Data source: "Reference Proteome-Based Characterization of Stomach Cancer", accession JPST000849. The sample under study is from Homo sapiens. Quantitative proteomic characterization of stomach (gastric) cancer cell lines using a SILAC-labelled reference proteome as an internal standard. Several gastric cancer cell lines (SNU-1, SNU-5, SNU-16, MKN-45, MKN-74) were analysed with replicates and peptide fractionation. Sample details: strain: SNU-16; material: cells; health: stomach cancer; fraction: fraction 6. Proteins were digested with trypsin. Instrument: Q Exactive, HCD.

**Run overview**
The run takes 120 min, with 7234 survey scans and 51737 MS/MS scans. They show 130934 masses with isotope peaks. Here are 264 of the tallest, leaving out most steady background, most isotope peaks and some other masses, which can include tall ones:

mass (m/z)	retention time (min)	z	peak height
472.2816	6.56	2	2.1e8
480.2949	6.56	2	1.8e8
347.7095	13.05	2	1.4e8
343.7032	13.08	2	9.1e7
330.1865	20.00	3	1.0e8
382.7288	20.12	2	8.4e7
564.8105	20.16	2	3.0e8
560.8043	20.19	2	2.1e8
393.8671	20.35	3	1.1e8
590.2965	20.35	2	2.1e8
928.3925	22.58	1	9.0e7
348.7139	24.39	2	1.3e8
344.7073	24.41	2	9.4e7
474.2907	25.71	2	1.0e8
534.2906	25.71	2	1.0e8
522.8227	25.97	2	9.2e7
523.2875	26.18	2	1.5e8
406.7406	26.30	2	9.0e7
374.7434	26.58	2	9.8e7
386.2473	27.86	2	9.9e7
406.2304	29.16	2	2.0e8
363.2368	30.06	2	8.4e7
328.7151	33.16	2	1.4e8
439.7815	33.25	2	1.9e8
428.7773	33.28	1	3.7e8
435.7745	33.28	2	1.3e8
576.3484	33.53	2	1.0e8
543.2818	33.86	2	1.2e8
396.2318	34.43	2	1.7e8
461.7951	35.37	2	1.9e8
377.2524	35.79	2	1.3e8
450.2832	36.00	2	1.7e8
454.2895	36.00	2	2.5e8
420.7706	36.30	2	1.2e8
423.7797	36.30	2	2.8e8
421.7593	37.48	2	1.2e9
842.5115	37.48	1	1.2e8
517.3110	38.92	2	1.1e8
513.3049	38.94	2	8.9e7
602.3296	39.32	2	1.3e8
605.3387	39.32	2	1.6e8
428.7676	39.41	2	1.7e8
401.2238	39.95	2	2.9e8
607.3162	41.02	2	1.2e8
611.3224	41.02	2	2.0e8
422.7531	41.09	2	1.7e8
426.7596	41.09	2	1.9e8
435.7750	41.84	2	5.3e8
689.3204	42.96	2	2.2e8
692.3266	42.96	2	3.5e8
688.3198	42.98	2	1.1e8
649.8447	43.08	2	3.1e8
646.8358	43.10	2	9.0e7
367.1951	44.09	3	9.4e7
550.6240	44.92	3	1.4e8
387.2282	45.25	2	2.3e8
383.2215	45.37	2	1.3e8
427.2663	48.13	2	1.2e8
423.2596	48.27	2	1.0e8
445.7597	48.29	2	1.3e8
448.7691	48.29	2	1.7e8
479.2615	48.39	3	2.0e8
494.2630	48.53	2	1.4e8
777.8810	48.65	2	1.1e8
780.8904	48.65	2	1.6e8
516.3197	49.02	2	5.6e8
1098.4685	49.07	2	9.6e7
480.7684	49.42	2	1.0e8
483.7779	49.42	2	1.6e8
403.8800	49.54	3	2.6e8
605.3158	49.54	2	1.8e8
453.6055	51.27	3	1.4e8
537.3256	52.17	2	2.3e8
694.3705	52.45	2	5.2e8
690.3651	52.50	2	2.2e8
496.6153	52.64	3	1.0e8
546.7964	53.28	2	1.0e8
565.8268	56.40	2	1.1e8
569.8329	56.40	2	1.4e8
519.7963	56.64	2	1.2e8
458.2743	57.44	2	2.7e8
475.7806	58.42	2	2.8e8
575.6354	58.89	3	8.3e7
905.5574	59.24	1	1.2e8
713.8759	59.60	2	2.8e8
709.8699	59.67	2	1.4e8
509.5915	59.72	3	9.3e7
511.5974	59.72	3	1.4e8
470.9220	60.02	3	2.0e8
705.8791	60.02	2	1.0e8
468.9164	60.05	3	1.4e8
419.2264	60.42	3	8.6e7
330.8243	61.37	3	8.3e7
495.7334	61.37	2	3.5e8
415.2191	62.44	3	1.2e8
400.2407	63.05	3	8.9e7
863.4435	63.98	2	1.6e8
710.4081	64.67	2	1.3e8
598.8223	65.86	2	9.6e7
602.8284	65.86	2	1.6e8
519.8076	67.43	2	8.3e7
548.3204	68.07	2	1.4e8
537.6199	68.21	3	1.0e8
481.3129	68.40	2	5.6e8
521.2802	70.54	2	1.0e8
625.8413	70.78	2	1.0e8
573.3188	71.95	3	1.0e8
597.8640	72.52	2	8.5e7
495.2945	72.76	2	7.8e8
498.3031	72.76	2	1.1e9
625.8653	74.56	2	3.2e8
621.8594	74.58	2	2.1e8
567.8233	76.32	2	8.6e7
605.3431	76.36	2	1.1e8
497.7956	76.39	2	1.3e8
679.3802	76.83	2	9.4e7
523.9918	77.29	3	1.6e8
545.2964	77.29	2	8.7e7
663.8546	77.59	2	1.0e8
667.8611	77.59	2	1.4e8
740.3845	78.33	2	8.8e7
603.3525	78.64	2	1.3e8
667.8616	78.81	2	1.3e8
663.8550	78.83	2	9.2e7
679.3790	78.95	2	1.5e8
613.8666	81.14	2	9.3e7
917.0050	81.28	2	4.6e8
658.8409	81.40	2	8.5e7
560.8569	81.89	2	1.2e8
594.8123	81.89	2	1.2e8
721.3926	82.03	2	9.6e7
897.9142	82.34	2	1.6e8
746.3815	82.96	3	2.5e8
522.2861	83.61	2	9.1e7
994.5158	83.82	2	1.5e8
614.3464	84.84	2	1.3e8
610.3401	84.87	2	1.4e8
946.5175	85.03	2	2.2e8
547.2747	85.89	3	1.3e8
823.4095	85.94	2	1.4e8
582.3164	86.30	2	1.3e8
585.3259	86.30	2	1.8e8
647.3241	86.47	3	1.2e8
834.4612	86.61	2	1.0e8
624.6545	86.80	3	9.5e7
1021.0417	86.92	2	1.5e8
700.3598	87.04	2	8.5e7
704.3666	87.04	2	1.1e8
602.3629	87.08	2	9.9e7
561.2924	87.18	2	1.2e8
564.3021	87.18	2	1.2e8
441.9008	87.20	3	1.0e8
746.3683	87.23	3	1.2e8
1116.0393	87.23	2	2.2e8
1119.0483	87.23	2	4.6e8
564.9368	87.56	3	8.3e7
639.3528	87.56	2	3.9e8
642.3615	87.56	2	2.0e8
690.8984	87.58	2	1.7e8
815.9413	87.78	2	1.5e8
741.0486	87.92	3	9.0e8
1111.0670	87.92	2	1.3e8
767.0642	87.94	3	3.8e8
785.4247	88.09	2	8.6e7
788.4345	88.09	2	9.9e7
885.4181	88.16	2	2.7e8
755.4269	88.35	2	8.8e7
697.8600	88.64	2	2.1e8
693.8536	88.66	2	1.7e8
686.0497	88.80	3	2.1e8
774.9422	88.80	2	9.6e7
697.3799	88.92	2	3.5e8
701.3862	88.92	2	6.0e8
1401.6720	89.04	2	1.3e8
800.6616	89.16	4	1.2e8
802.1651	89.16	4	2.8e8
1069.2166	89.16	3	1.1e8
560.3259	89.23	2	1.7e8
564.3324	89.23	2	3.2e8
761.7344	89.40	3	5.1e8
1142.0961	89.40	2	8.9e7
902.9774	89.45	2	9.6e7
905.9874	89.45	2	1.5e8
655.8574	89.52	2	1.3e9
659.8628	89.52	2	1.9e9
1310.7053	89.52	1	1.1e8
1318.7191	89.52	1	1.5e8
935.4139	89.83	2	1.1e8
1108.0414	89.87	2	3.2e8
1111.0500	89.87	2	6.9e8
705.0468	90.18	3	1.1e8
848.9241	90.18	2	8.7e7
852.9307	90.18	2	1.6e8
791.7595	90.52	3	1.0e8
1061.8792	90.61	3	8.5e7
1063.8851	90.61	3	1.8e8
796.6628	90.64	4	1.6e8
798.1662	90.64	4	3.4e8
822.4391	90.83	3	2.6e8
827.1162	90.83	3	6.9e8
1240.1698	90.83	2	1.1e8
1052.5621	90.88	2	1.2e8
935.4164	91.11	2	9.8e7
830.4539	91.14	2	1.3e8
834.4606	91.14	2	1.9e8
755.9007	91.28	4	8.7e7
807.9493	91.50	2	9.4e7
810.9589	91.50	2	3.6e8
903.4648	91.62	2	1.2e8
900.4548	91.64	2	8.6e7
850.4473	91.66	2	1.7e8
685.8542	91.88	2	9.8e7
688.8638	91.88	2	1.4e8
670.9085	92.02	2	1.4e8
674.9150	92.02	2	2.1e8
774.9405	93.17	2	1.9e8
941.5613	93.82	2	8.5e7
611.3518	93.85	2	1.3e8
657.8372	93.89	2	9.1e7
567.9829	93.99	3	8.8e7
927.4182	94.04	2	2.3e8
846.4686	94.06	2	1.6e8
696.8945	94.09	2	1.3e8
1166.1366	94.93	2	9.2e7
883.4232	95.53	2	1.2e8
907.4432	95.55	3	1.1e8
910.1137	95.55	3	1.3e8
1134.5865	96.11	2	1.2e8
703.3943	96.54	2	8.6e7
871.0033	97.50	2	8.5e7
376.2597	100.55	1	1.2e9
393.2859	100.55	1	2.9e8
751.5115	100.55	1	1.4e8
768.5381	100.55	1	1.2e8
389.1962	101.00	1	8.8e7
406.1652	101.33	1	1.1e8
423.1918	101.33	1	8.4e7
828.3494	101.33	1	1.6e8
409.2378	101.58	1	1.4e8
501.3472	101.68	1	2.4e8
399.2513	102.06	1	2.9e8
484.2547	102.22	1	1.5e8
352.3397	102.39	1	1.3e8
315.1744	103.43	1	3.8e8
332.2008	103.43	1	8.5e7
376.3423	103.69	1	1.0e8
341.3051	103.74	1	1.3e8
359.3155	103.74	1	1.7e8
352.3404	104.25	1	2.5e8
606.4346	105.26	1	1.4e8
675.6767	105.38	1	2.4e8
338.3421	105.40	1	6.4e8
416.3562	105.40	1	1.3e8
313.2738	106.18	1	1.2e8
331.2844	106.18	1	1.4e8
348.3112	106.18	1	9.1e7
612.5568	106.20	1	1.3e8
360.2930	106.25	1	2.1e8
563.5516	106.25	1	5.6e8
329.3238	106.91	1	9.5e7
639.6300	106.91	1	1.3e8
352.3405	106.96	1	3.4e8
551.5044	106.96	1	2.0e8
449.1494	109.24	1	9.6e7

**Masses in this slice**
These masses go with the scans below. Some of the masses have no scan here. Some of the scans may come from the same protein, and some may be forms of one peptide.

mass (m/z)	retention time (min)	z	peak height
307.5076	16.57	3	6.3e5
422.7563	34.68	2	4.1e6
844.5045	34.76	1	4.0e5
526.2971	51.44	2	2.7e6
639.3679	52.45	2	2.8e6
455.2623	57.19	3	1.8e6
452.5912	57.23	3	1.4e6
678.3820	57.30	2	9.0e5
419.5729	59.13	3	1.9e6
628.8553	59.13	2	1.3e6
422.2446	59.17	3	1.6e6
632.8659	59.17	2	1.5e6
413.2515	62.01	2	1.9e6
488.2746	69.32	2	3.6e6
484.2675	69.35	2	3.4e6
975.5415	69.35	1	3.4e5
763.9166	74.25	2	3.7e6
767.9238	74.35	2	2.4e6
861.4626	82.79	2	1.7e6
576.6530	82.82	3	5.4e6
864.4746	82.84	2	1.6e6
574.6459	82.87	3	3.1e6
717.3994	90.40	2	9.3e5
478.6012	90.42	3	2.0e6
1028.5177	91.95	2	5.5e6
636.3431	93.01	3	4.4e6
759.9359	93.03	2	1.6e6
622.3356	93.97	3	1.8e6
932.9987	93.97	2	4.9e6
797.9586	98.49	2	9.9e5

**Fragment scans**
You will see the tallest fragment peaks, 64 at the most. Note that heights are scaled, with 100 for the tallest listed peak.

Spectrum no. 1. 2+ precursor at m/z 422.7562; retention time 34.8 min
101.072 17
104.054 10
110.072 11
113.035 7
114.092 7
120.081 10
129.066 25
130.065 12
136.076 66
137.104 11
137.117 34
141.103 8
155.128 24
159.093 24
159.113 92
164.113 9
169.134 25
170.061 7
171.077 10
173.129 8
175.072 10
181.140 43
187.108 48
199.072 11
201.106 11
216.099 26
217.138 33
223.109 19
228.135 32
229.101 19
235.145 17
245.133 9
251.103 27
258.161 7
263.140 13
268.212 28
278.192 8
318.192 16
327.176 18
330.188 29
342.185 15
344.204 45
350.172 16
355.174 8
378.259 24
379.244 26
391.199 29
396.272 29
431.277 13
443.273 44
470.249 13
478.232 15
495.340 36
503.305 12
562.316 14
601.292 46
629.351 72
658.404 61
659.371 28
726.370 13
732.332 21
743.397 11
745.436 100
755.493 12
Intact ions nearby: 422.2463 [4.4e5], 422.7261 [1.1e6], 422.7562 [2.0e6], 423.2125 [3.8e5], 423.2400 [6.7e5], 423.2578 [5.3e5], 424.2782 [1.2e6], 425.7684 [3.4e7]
Identified fragments: y6 745.436, a2 159.113, imm. Y 136.076, y5 658.404, b2 187.108, y4 495.340, y1-H2O 137.117, internal YVQ 391.199, y3 396.272, y2 268.212, y3-NH3 379.244, y3-H2O 378.259, y1 155.128, imm. Q 101.072, b3 350.172, internal SYVQ 478.232
Top candidate: VSYVQLK(+8)
Estimated confidence: 0.99
Competing matches: none
From: Desmoplakin (DSP, P15924)

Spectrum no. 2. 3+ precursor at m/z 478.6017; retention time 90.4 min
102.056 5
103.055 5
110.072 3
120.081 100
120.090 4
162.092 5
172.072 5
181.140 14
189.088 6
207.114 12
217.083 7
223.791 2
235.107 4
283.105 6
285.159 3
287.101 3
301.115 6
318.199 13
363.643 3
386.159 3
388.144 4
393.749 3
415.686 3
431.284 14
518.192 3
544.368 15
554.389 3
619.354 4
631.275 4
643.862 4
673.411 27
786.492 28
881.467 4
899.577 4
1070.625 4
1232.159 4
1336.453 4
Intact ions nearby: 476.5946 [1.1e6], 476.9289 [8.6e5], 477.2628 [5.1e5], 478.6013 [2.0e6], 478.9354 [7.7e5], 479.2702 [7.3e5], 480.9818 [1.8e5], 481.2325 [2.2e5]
Identified fragments: imm. F 120.081, y6 786.492, y5 673.411, y4 544.368, y1 181.140, y3 431.284, y2 318.199, a2 207.114, internal SE 217.083, internal EGN 301.115, internal SE-CO 189.088, internal EGN-H2O 283.105, imm. E 102.056, internal GN 172.072, b6-NH3 631.275, b2 235.107, y7 899.577, y9 1070.625, y11²⁺ 643.862, internal SEGN 388.144, y6²⁺ 393.749, b5-NH3 518.192, imm. H 110.072
Top candidate: FSEGNILELLHR(+6)
Estimated confidence: 0.99
Competing matches: none
From: Condensin complex subunit 3 (NCAPG, Q9BPX3)

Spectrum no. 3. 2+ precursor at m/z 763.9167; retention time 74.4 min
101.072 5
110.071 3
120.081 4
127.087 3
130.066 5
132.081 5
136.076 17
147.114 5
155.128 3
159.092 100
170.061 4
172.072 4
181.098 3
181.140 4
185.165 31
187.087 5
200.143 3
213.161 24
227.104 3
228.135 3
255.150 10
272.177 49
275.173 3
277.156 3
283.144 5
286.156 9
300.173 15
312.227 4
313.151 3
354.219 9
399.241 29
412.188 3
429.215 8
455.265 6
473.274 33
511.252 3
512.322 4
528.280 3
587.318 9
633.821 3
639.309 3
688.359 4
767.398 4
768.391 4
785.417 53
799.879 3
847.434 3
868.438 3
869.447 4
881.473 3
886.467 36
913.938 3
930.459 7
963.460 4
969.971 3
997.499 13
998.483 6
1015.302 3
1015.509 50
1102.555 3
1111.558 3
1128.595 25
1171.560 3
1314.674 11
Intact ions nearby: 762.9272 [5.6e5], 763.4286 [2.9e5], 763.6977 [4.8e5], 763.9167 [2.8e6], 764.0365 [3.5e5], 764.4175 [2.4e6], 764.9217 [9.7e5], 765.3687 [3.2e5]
Identified fragments: imm. W 159.092, y7 785.417, y9 1015.509, internal WI-CO 272.177, y8 886.467, y4 473.274, a2 185.165, b3 399.241, y10 1128.595, b2 213.161, internal WI 300.173, y9-H2O 997.499, y11 1314.674, internal VW 286.156, y5 587.318, internal WIE 429.215, y4-H2O 455.265, y9-NH3 998.483, imm. Q 101.072, y1 147.114, b4 512.322, y8-NH3 869.447, y6 688.359, y7-NH3 768.391, internal PTN 313.151, internal PTNPTQ 639.309, y10-NH3 1111.558, internal PTNPT 511.252, y2 275.173
Top candidate: LVWIETPTNPTQK
Estimated confidence: 0.99
Competing matches: none
From: Cystathionine gamma-lyase (CTH, P32929)

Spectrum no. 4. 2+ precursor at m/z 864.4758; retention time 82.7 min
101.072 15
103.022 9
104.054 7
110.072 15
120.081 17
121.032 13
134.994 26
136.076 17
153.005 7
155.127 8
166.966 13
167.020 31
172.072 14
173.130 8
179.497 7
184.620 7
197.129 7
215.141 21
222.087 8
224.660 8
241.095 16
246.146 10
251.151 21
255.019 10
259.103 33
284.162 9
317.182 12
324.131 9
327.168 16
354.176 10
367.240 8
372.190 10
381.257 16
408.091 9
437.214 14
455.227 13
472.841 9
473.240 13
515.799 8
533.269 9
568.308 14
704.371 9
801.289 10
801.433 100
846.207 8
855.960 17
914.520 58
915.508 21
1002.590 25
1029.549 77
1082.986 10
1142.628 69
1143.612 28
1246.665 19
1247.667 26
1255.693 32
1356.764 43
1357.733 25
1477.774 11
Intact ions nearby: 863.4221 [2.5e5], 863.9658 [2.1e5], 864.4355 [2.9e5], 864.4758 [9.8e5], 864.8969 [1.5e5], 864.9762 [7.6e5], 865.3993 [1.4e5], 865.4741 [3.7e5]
Identified fragments: y7 801.433, y9 1029.549, y10 1142.628, y8 914.520, y12 1356.764, b3 259.103, internal LT 215.141, p-NH3²⁺ 855.960, b3-H2O 241.095, y3 381.257, imm. H 110.072, b6-H2O 568.308, b2 172.072, b5 473.240, b5-H2O 455.227, b4 372.190, b4-H2O 354.176, internal GHE 324.131, internal LT-H2O 197.129
Top candidate: GNSLTLIDLPGHESLR(+6)
Estimated confidence: 0.99
Competing matches: none
From: Signal recognition particle receptor subunit beta (SRPRB, Q9Y5M8)

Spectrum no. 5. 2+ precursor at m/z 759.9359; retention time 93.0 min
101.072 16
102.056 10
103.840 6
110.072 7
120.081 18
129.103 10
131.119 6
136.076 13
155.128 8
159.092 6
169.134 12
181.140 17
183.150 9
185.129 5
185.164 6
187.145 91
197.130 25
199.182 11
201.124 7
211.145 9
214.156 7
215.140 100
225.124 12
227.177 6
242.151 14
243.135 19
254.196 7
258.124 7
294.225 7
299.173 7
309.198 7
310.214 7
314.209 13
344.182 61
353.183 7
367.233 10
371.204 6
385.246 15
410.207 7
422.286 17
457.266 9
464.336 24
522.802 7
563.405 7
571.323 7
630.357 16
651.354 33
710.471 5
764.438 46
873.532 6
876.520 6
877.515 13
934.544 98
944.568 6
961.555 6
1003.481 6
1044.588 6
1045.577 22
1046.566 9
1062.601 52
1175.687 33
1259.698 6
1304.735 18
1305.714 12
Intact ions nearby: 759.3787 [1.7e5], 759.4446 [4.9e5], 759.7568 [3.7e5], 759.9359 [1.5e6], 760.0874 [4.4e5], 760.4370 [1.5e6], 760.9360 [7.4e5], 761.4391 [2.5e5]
Identified fragments: b2 215.140, y8 934.544, a2 187.145, b3 344.182, y9 1062.601, y6 764.438, y5 651.354, y10 1175.687, b2-H2O 197.130, y9-NH3 1045.577, internal LE 243.135, y11 1304.735, y1 181.140, y3 422.286, imm. Q 101.072, internal LQ 242.151, y7 877.515, internal LE-H2O 225.124, internal LI-CO 199.182, imm. E 102.056, b4 457.266, y9-H2O²⁺ 522.802, internal LQG 299.173, y2 309.198, internal LQ-CO 214.156, internal LI 227.177, y9-H2O 1044.588
Top candidate: TLELQGLINDLQR(+6)
Estimated confidence: 0.99
Competing matches: none
From: Desmoplakin (DSP, P15924)

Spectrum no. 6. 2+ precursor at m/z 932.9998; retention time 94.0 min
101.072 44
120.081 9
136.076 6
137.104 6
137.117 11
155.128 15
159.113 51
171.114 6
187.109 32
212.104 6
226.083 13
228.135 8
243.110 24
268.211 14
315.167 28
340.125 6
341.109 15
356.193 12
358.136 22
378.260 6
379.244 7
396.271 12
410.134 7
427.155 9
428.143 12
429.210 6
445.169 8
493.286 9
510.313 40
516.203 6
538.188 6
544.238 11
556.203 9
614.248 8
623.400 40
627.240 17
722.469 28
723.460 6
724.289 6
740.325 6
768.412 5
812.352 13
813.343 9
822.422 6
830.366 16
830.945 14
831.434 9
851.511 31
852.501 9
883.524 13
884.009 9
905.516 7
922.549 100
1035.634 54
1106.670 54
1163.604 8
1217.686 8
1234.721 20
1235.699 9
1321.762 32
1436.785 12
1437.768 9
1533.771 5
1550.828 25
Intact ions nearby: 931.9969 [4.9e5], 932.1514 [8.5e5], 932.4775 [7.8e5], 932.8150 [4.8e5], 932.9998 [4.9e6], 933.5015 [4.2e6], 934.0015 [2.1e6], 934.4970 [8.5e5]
Identified fragments: y8 922.549, y10 1106.670, y9 1035.634, a2 159.113, imm. Q 101.072, y4 510.313, y5 623.400, b2 187.109, y12 1321.762, y7 851.511, b3 315.167, y6 722.469, y14 1550.828, internal QN 243.110, internal QND 358.136, y11 1234.721, b8 830.366, y1 155.128, y15-H2O²⁺ 830.945, y2 268.211, b8-H2O 812.352, internal LNQ 356.193, y13 1436.785, y3 396.271, y1-H2O 137.117, b5 544.238, y15-NH3²⁺ 831.434, y4-NH3 493.286, b8-NH3 813.343, internal QNDS 445.169, internal VQ 228.135, b6-NH3 614.248, y3-NH3 379.244, y8-NH3 905.516, b4 429.210, y3-H2O 378.260
Top candidate: SVQNDSQAIAEVLNQLK(+8)
Estimated confidence: 0.99
Competing matches: none
From: Desmoplakin (DSP, P15924)

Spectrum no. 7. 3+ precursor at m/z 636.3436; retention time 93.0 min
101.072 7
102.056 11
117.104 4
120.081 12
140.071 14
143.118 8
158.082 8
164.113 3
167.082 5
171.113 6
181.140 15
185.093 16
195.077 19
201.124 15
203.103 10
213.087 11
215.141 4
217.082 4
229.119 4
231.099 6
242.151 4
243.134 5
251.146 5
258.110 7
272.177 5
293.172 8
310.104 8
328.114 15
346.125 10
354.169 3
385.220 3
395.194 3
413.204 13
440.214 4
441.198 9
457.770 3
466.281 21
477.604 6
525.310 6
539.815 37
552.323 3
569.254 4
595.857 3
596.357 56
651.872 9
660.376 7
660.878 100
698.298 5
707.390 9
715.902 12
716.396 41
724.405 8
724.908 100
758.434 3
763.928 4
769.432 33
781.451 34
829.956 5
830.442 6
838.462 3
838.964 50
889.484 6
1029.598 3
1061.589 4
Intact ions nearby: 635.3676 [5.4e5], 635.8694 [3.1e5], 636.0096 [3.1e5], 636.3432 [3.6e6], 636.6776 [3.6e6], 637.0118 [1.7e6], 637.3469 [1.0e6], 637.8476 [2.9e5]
Identified fragments: y12²⁺ 724.908, y11²⁺ 660.878, y10²⁺ 596.357, y14²⁺ 838.964, y12-NH3²⁺ 716.396, y9²⁺ 539.815, y13²⁺ 781.451, y7 769.432, y8²⁺ 466.281, internal SI 201.124, b3-H2O 328.114, y1 181.140, imm. F 120.081, y12-H2O²⁺ 715.902, a1 102.056, b2-H2O 213.087, a2 203.103, b3 346.125, b4-H2O 441.198, y11-H2O²⁺ 651.872, internal QE 258.110, imm. Q 101.072, y5 525.310, y15²⁺ 889.484, b2 231.099, internal EL 243.134, y14-H2O²⁺ 829.956, b6-H2O 698.298, y2-NH3 251.146, internal EL-CO 215.141, internal DL 229.119, b5-H2O 569.254, internal LQ 242.151, y9-NH3 1061.589, internal TD 217.082, y7²⁺ 385.220, internal ELFR(+6) 552.323, y1-NH3 164.113, y8-NH3²⁺ 457.770
Top candidate: ETDLQELFR(+6)PFGSISR(+6)
Estimated confidence: 0.99
Competing matches: none
From: Eukaryotic translation initiation factor 3 subunit G (EIF3G, O75821)

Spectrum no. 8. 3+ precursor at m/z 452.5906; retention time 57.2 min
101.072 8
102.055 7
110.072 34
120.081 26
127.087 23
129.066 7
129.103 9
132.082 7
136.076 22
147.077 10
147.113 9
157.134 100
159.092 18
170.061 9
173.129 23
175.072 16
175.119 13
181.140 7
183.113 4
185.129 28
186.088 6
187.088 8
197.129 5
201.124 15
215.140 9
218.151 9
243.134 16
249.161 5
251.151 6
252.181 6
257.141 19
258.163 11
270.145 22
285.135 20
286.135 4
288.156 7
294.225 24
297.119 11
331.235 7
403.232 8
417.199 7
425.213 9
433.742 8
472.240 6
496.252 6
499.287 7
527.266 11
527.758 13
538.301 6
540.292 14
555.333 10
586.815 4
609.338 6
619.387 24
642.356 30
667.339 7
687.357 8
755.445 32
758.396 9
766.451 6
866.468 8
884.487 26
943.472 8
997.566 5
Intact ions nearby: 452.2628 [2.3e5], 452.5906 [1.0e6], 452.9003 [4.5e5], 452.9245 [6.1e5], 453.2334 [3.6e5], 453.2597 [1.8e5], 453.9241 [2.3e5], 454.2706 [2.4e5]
Identified fragments: a2 157.134, imm. H 110.072, y7 755.445, y6 642.356, b2 185.129, y8 884.487, internal LSS-H2O 270.145, y2-NH3 201.124, y5 555.333, y2 218.151, internal LSSH 425.213, y1 147.113, y1-H2O 129.103, y8-H2O 866.468, y8-H2O²⁺ 433.742, y9²⁺ 499.287, imm. E 102.055, internal LSS 288.156, y3 331.235, internal SSLE 417.199, y5-NH3 538.301, y9 997.566
Top candidate: ALSSLELSSHLAK
Estimated confidence: 0.99
Competing matches: none
From: Condensin complex subunit 3 (NCAPG, Q9BPX3)

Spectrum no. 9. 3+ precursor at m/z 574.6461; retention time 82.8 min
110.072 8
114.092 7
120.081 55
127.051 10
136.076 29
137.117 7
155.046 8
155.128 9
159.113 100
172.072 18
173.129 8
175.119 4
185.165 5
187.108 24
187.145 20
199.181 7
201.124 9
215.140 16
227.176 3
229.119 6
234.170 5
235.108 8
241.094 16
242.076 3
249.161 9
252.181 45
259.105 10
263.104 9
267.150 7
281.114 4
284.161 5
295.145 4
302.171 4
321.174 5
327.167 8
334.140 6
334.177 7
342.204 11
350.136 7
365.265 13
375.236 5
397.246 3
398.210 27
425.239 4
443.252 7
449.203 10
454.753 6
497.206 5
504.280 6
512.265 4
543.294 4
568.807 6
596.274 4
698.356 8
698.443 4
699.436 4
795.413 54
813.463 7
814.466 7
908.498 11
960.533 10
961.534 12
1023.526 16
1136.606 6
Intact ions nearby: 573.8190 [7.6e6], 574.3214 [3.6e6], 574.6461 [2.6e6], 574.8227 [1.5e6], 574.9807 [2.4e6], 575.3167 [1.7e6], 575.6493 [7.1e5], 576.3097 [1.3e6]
Relative to scan 4, this peptide measures about 6.02 Da lighter. The peaks in common include scan 4's b2 and b3. Moved by the same mass: scan 4's y3 to 375.236, y7 to 795.413, y8 to 908.498, y9 to 1023.526, y10 to 1136.606.
Identified fragments: y7 795.413, y7²⁺ 398.210, b2 172.072, b3-H2O 241.094, y9 1023.526, y8 908.498, internal LID 342.204, b3 259.105, y6 698.356, b2-NH3 155.046, imm. H 110.072, internal TLID 443.252, y10²⁺ 568.807, y10 1136.606, y8²⁺ 454.753, y4 504.280, y5²⁺ 321.174, y3 375.236, internal SLT-H2O 284.161, y1 175.119, y9²⁺ 512.265, internal SLT 302.171, b3-NH3 242.076
Top candidate: GNSLTLIDLPGHESLR
Estimated confidence: 0.99
Competing matches: none
From: Signal recognition particle receptor subunit beta (SRPRB, Q9Y5M8)

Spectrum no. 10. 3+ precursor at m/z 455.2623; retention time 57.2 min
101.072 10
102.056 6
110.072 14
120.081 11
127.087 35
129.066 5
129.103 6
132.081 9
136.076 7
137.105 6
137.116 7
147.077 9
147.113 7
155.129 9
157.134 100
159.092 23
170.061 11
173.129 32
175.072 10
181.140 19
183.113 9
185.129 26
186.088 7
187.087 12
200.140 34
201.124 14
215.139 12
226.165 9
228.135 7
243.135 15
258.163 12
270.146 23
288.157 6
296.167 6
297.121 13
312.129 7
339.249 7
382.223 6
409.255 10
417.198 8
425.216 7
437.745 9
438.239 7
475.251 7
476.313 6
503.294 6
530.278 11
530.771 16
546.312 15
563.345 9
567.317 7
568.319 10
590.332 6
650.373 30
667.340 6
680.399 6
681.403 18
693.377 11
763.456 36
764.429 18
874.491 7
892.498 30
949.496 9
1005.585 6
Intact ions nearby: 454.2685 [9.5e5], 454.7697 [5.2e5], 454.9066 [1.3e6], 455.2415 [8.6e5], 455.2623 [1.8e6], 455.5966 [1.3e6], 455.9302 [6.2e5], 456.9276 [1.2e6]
Relative to scan 8, the neutral mass is about 8.02 Da heavier. Recurring here: that scan's b2. Shifted by that mass: that scan's y1 to 155.129, y2 to 226.165, y3 to 339.249, y5 to 563.345, y6 to 650.373.
Identified fragments: a2 157.134, y7 763.456, y6 650.373, y8 892.498, b2 185.129, internal LSS-H2O 270.146, y5-NH3 546.312, imm. H 110.072, y1 155.129, y5 563.345, y2 226.165, y8-H2O²⁺ 437.745, internal SSLE 417.198, y8-H2O 874.491, y8-NH3²⁺ 438.239, internal LSSH 425.216, y1-H2O 137.116, internal SSH 312.129, y3 339.249, y9²⁺ 503.294, y4 476.313, internal LSS 288.157, y9 1005.585, imm. E 102.056, y11²⁺ 590.332
Top candidate: ALSSLELSSHLAK(+8)
Estimated confidence: 0.99
Competing matches: none
From: Condensin complex subunit 3 (NCAPG, Q9BPX3)

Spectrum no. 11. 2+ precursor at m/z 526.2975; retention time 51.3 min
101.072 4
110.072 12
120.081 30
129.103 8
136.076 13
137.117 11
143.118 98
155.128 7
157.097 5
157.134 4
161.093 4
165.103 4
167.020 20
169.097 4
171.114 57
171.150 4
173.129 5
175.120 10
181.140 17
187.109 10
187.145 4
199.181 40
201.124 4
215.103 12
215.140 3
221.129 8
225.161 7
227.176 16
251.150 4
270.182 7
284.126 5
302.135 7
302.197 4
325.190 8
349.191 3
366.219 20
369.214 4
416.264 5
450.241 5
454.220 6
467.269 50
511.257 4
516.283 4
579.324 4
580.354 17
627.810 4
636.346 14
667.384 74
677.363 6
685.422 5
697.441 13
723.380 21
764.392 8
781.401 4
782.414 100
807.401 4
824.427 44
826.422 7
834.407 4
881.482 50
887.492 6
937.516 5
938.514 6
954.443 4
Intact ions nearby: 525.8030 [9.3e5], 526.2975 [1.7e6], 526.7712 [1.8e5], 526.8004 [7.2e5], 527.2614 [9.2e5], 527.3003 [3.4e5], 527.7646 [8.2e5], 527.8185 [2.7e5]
Identified fragments: y7 782.414, a2 143.118, y6 667.384, b2 171.114, y8 881.482, y4 467.269, y3 366.219, y5 580.354, y1 181.140, internal VD 215.103, internal VD-CO 187.109, y6-H2O²⁺ 325.190, b3 270.182, internal VDS 302.135, internal SI-CO 173.129, y4-NH3 450.241, internal VDS-H2O 284.126, imm. Q 101.072, internal SI 201.124, internal IT-CO 187.145, internal IT 215.140, y3-NH3 349.191
Top candidate: GIVDSITGQR(+6)
Estimated confidence: 0.99
Competing matches: none
From: Desmoplakin (DSP, P15924)

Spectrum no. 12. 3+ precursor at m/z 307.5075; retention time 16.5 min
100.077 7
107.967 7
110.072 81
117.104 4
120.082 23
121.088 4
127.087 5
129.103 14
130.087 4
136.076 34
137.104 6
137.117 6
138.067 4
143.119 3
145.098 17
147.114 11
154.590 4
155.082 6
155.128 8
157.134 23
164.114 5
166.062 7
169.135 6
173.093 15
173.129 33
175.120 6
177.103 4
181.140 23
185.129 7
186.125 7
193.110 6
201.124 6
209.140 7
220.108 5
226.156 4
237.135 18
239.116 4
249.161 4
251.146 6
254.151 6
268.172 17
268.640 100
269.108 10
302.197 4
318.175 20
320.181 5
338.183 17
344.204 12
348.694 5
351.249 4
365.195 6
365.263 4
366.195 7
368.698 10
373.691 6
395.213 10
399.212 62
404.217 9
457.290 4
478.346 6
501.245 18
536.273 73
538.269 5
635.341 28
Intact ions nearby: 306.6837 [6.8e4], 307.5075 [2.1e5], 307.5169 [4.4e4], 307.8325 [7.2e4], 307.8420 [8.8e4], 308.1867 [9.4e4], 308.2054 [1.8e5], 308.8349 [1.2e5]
Identified fragments: y4²⁺ 268.640, imm. H 110.072, y4 536.273, y3 399.212, internal TV-CO 173.129, y5 635.341, a2 157.134, y1 181.140, y5²⁺ 318.175, internal VH 237.135, internal TVH 338.183, y2 268.172, internal AT-CO 145.098, internal AT 173.093, y7-H2O²⁺ 395.213, y6²⁺ 368.698, internal HM 269.108, y7²⁺ 404.217, b2 185.129, internal VH-CO 209.140, internal AT-H2O 155.082, y2-NH3 251.146, internal TV 201.124, y1-NH3 164.114
Top candidate: LATVHMSR(+6)
Estimated confidence: 0.99
Competing matches: none
From: Putative lipid scramblase CLPTM1 (CLPTM1, O96005)

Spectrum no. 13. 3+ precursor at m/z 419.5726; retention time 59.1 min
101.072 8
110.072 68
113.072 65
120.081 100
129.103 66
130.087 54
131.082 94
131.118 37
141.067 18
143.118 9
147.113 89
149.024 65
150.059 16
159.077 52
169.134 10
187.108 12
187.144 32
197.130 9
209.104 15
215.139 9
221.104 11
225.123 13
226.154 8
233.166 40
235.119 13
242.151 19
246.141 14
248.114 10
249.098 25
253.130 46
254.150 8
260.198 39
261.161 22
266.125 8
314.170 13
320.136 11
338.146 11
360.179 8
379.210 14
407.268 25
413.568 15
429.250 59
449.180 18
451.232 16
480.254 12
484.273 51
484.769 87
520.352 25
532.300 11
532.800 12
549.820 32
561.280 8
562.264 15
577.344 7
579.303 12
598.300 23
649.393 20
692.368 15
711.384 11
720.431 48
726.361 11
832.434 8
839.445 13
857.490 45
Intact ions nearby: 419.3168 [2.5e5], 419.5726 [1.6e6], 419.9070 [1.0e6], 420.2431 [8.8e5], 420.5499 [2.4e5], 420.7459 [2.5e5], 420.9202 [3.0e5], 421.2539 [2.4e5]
Identified fragments: imm. F 120.081, a2 131.082, y1 147.113, y8-NH3²⁺ 484.769, imm. H 110.072, y1-H2O 129.103, y7²⁺ 429.250, y1-NH3 130.087, b2 159.077, y8-H2O²⁺ 484.273, y6 720.431, y7 857.490, internal IF-CO 233.166, y2 260.198, internal TL-CO 187.144, y9²⁺ 549.820, y4 520.352, y3 407.268, internal IF 261.161, y5 649.393, internal LQ 242.151, b2-H2O 141.067, internal HAEI 451.232, internal HA 209.104, p-H2O³⁺ 413.568, internal LQH 379.210, internal AEI 314.170, internal TLQH 480.254, internal HAE 338.146, internal HAE-H2O 320.136, internal TL 215.139, internal TL-H2O 197.130, imm. Q 101.072, b7-H2O²⁺ 360.179, b8-H2O 832.434, internal QH 266.125, b3-H2O 254.150
Top candidate: GTLQHAEIFLK
Estimated confidence: 0.99
Competing matches: none
From: Cystathionine gamma-lyase (CTH, P32929)

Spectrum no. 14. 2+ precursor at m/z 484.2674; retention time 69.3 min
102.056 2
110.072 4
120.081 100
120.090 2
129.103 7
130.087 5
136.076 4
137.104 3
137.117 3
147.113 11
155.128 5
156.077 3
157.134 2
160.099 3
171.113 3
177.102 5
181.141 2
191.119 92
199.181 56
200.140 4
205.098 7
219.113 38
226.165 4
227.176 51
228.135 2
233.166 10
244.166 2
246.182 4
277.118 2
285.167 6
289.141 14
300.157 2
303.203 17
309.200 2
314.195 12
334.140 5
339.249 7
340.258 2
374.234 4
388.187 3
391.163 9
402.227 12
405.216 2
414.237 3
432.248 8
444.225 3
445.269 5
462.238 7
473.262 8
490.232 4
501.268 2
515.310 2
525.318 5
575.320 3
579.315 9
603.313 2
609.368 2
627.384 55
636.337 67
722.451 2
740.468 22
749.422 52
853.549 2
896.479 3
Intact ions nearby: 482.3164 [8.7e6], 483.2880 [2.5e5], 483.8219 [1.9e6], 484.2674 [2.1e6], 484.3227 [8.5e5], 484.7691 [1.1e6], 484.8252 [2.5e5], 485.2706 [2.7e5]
Identified fragments: imm. F 120.081, a2 191.119, y6 636.337, y7 749.422, b2 219.113, y3 303.203, y1 147.113, internal GFEG 391.163, y5 579.315, y4 432.248, y1-H2O 129.103, internal GF 205.098, internal GFE 334.140, y1-NH3 130.087, internal GF-CO 177.102, y2 246.182, y4-H2O 414.237, internal IG 171.113, internal FE 277.118, imm. E 102.056
Top candidate: AFIGFEGVK
Estimated confidence: 0.99
Competing matches: none
From: Desmoplakin (DSP, P15924)

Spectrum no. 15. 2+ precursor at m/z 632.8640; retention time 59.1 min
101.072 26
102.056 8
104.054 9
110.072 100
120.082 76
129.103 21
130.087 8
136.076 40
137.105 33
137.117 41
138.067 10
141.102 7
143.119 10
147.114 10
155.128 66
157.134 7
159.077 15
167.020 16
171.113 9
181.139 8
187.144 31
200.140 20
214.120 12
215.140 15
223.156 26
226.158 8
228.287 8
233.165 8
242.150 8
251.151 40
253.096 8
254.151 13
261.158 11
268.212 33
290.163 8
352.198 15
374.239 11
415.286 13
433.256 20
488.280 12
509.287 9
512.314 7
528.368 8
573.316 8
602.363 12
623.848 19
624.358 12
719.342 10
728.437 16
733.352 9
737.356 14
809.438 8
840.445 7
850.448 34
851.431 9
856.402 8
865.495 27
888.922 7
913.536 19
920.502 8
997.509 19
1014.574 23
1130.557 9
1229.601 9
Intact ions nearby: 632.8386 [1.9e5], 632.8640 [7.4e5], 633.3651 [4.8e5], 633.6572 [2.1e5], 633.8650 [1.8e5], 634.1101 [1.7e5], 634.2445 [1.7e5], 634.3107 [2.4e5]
Compared with scan 13, this peptide measures about 8.02 Da heavier. Shared peaks include scan 13's b2. Shifted by that mass: that scan's y1 to 155.128, y2 to 268.212, y3 to 415.286, y4 to 528.368, y6 to 728.437.
Identified fragments: imm. H 110.072, imm. F 120.082, y1 155.128, y1-H2O 137.117, b8 850.448, y2 268.212, internal TL-CO 187.144, y7 865.495, imm. Q 101.072, y7²⁺ 433.256, p-H2O²⁺ 623.848, b9 997.509, y6 728.437, b2 159.077, internal TL 215.140, b7 737.356, b3-H2O 254.151, y3 415.286, p-NH3²⁺ 624.358, y8-H2O²⁺ 488.280, b7-H2O 719.342, internal LQ 242.150, imm. E 102.056, y4 528.368
Top candidate: GTLQHAEIFLK(+8)
Estimated confidence: 0.99
Competing matches: none
From: Cystathionine gamma-lyase (CTH, P32929)

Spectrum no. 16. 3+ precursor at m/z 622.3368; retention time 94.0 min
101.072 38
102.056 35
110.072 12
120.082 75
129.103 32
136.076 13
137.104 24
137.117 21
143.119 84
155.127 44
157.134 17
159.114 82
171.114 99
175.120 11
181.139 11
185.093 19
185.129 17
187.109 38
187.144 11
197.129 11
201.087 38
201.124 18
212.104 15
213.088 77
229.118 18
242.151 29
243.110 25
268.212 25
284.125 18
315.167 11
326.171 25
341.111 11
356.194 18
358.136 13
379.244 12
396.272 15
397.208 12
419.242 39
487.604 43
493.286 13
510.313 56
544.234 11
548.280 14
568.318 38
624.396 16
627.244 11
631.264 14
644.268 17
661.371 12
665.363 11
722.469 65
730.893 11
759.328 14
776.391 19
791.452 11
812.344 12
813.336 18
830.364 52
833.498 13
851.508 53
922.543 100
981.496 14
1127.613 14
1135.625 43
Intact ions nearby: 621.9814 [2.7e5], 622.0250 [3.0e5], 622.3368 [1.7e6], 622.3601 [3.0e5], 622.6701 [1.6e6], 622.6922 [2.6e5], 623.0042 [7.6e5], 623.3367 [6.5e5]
The same neutral mass as scan 6, in a different charge state and at about the same time. The peaks in common include that scan's b8, y1, y2, y3, y4, y6, y7 and y8.
Identified fragments: y8 922.543, a2 159.114, y6 722.469, y4 510.313, y7 851.508, b8 830.364, y1 155.127, b2 187.109, imm. Q 101.072, imm. E 102.056, y2 268.212, y1-H2O 137.117, internal LNQ 356.194, b8-NH3 813.336, y3 396.272, b6 631.264, b7 759.328, internal QND 358.136, y4-NH3 493.286, y7-H2O 833.498, b8-H2O 812.344, y12²⁺ 661.371, y3-NH3 379.244, b3 315.167, b5 544.234
Top candidate: SVQNDSQAIAEVLNQLK(+8)
Estimated confidence: 0.99
Competing matches: none
From: Desmoplakin (DSP, P15924)

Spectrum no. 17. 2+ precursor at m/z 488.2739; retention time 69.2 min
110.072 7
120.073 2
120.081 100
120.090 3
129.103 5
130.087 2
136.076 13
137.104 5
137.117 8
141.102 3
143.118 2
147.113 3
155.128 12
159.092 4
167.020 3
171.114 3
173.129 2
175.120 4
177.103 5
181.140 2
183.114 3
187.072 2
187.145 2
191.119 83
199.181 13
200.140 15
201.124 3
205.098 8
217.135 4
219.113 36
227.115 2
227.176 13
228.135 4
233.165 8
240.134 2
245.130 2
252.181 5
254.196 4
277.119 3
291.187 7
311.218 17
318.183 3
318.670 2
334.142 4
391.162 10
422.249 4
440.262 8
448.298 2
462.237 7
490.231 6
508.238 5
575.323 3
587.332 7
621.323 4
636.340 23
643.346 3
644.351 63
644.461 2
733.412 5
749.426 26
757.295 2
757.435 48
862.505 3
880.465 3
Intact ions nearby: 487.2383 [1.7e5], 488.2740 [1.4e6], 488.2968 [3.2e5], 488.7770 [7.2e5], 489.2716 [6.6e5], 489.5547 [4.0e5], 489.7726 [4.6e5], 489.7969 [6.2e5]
Against scan 14, this peptide measures about 8.01 Da heavier. Recurring here: that scan's b2. Moved by the same mass: that scan's y1 to 155.128, y2 to 254.196, y3 to 311.218, y4 to 440.262, y5 to 587.332.
Identified fragments: imm. F 120.081, a2 191.119, y6 644.351, y7 757.435, b2 219.113, y3 311.218, y1 155.128, internal GFEG 391.162, y1-H2O 137.117, y4 440.262, internal GF 205.098, y5 587.332, internal GF-CO 177.103, internal GFE 334.142, y2 254.196, y4-H2O 422.249, internal IG 171.114, internal FIG 318.183, internal FE 277.119, internal EG 187.072, internal IG-CO 143.118
Top candidate: AFIGFEGVK(+8)
Estimated confidence: 0.99
Competing matches: none
From: Desmoplakin (DSP, P15924)

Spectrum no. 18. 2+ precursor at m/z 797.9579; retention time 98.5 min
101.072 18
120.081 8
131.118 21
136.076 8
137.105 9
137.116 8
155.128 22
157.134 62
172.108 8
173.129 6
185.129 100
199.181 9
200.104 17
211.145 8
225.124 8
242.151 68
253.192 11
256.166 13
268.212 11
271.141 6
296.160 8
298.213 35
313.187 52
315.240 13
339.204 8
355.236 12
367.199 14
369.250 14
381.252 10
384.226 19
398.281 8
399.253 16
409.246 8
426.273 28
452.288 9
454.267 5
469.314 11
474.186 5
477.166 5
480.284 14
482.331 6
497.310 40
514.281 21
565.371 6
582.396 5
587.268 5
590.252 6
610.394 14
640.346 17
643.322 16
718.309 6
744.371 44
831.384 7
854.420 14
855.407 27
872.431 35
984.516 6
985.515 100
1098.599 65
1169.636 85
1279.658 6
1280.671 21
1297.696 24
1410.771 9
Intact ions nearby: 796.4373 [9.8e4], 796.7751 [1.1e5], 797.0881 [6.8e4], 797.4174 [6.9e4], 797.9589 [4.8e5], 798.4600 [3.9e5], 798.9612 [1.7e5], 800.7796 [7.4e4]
Identified fragments: b2 185.129, y8 985.515, y10 1169.636, internal LQ 242.151, y9 1098.599, a2 157.134, internal LQA 313.187, y6 744.371, b5 497.310, y7 872.431, b3 298.213, b4 426.273, y7-NH3 855.407, y11 1297.696, y1 155.128, y11-NH3 1280.671, y4 514.281, imm. Q 101.072, y11-H2O²⁺ 640.346, internal QA 200.104, y5 643.322, y3 399.253, b6 610.394, b5-NH3 480.284, y7-H2O 854.420, internal LLQ 355.236, y2 268.212, a5 469.314, y12 1410.771, b4-NH3 409.246, internal QA-CO 172.108, y1-H2O 137.116, a6 582.396, internal TEDM 477.166, internal QTED 474.186
Top candidate: ALLQAILQTEDMLK(+8)
Estimated confidence: 0.99
Competing matches: none
From: Desmoplakin (DSP, P15924)

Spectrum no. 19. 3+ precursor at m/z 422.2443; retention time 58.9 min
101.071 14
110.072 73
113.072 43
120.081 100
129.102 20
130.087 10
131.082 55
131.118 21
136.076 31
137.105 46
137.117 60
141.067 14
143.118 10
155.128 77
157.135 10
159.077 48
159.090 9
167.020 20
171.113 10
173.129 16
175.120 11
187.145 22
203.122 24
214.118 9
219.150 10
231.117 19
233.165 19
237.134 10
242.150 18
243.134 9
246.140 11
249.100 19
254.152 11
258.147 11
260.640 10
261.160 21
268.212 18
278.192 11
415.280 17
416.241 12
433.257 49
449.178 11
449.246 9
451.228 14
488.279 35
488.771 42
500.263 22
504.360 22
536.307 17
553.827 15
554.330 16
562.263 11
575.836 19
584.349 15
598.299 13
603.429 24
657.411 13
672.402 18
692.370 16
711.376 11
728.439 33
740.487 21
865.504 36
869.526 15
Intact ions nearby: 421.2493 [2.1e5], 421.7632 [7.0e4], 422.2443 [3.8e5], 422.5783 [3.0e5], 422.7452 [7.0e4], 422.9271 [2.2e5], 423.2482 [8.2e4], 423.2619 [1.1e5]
Same neutral mass as scan 15, in a different charge state and at about the same time. Recurring here: that scan's b2, y1, y2, y3, y6, y7 and y7²⁺.
Identified fragments: imm. F 120.081, y1 155.128, imm. H 110.072, y1-H2O 137.117, a2 131.082, y7²⁺ 433.257, b2 159.077, y8-NH3²⁺ 488.771, y7 865.504, y8-H2O²⁺ 488.279, y6 728.439, internal IF 261.160, internal IF-CO 233.165, y2 268.212, internal LQ 242.150, y3 415.280, y9²⁺ isotope 554.330, y9²⁺ 553.827, imm. Q 101.071, internal HAEI 451.228, b2-H2O 141.067, y5 657.411, p-H2O³⁺ 416.241, b3-H2O 254.152, internal EI 243.134
Top candidate: GTLQHAEIFLK(+8)
Estimated confidence: 0.99
Competing matches: none
From: Cystathionine gamma-lyase (CTH, P32929)

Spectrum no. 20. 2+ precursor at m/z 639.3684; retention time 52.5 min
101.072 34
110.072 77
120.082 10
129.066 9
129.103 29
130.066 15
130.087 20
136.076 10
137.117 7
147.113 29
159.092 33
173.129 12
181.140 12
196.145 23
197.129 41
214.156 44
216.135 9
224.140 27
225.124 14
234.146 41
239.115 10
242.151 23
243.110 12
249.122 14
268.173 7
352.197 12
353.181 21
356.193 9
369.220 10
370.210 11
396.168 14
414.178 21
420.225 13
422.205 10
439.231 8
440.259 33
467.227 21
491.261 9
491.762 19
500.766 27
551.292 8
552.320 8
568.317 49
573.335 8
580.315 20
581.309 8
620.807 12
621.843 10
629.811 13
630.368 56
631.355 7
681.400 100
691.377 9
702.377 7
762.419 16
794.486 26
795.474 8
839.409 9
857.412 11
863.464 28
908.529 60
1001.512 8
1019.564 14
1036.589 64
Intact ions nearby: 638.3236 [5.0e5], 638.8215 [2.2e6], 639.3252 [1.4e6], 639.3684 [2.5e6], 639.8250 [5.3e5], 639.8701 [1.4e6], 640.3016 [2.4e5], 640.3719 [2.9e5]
Identified fragments: y6 681.400, y9 1036.589, y8 908.529, p-H2O²⁺ 630.368, y5 568.317, a2 214.156, a1 101.072, y4 440.259, b2-H2O 224.140, y7 794.486, b2 242.151, b4-NH3 467.227, b3-NH3 353.181, b5-NH3 580.315, b2-NH3 225.124, y9-NH3 1019.564, b3-H2O 352.197, internal QN 243.110, y1 181.140, b3 370.210, y3 369.220, internal LQN 356.193, y5-NH3 551.292, y2 268.173
Top candidate: QLQNIIQATSR(+6)
Estimated confidence: 0.99
Competing matches: none
From: Desmoplakin (DSP, P15924)

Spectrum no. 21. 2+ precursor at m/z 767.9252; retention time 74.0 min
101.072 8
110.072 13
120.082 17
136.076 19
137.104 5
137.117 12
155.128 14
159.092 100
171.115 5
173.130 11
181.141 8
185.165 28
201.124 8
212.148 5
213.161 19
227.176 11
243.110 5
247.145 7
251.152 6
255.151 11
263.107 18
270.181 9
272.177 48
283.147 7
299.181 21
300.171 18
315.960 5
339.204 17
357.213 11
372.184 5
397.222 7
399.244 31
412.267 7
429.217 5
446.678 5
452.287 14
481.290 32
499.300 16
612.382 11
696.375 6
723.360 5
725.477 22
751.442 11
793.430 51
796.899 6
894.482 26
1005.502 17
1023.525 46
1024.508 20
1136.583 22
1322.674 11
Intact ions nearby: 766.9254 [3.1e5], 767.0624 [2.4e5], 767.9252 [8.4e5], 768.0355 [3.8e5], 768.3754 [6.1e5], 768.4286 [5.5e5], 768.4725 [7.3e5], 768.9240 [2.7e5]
Relative to scan 3, the neutral mass is about 8.02 Da heavier. The peaks in common include that scan's b2 and b3. Shifted by that mass: scan 3's y1 to 155.128, y4 to 481.290, y6 to 696.375, y7 to 793.430, y8 to 894.482.
Identified fragments: imm. W 159.092, y7 793.430, internal WI-CO 272.177, y9 1023.525, y4 481.290, b3 399.244, a2 185.165, y8 894.482, b2 213.161, internal WI 300.171, y9-H2O 1005.502, y1 155.128, y1-H2O 137.117, y11 1322.674, imm. Q 101.072, y7²⁺ 397.222, y6 696.375, internal WIE 429.217
Top candidate: LVWIETPTNPTQK(+8)
Estimated confidence: 0.99
Competing matches: none
From: Cystathionine gamma-lyase (CTH, P32929)

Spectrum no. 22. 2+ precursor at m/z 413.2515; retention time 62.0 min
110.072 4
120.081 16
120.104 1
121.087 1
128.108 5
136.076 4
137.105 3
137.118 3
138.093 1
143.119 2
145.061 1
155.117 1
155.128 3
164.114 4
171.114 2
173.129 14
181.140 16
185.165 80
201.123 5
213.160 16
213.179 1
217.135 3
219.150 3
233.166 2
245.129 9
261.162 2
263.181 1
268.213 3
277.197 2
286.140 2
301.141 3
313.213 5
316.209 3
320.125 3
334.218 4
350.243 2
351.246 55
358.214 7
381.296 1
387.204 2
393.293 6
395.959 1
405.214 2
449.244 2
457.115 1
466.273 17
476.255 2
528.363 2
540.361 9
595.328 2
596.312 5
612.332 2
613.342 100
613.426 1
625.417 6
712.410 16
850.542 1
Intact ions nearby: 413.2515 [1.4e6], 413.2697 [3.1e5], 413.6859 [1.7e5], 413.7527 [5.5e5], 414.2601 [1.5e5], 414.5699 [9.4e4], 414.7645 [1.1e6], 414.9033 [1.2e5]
Identified fragments: y5 613.342, a2 185.165, y3 351.246, y4 466.273, y1 181.140, y6 712.410, imm. F 120.081, b2 213.160, y5-NH3 596.312, y1-NH3 164.114, y3-NH3 334.218, internal FDG 320.125, y4-NH3 449.244, internal GL-CO 143.119, internal DGL 286.140, y2-NH3 277.197, internal GL 171.114, y5-H2O 595.328
Top candidate: LVFDGLR(+6)
Estimated confidence: 0.99
Competing matches: none
From: Desmoplakin (DSP, P15924)

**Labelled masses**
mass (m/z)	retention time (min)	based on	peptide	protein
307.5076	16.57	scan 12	LATVHMSR(+6)	CLPTM1
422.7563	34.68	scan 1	VSYVQLK(+8)	DSP
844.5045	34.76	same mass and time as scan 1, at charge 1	VSYVQLK(+8)	DSP
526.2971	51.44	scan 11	GIVDSITGQR(+6)	DSP
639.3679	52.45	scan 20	QLQNIIQATSR(+6)	DSP
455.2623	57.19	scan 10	ALSSLELSSHLAK(+8)	NCAPG
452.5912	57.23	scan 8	ALSSLELSSHLAK	NCAPG
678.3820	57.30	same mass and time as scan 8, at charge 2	ALSSLELSSHLAK	NCAPG
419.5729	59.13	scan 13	GTLQHAEIFLK	CTH
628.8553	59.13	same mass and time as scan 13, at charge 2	GTLQHAEIFLK	CTH
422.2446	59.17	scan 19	GTLQHAEIFLK(+8)	CTH
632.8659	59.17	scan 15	GTLQHAEIFLK(+8)	CTH
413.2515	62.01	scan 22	LVFDGLR(+6)	DSP
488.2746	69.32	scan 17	AFIGFEGVK(+8)	DSP
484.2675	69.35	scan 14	AFIGFEGVK	DSP
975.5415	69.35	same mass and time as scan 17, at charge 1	AFIGFEGVK(+8)	DSP
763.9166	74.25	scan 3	LVWIETPTNPTQK	CTH
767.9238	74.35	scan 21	LVWIETPTNPTQK(+8)	CTH
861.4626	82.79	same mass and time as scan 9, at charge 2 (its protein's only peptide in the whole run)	GNSLTLIDLPGHESLR	SRPRB (rests on one peptide)
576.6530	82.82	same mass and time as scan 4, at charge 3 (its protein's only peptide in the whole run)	GNSLTLIDLPGHESLR(+6)	SRPRB (rests on one peptide)
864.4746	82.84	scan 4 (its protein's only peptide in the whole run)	GNSLTLIDLPGHESLR(+6)	SRPRB (rests on one peptide)
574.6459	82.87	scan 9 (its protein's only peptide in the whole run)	GNSLTLIDLPGHESLR	SRPRB (rests on one peptide)
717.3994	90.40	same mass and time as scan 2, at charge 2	FSEGNILELLHR(+6)	NCAPG
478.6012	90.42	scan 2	FSEGNILELLHR(+6)	NCAPG
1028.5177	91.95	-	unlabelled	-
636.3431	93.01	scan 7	ETDLQELFR(+6)PFGSISR(+6)	EIF3G
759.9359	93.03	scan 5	TLELQGLINDLQR(+6)	DSP
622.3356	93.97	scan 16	SVQNDSQAIAEVLNQLK(+8)	DSP
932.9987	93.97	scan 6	SVQNDSQAIAEVLNQLK(+8)	DSP
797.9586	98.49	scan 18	ALLQAILQTEDMLK(+8)	DSP

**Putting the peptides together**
- Scans 1, 5, 6, 11, 14, 16, 17, 18, 20 and 22: 8 peptides of Desmoplakin (DSP, P15924). These scans cover residues 271-281, 711-727, 772-785, 1763-1775, 1966-1972, 2181-2187, 2640-2649 and 2694-2702 of its 2871 residues.
- Scans 2, 8 and 10: 2 peptides of Condensin complex subunit 3 (NCAPG, Q9BPX3). These scans cover residues 276-287 and 853-865 of its 1015 residues.
- Scans 3, 13, 15, 19 and 21: 2 peptides of Cystathionine gamma-lyase (CTH, P32929). These scans cover residues 153-165 and 320-330 of its 405 residues.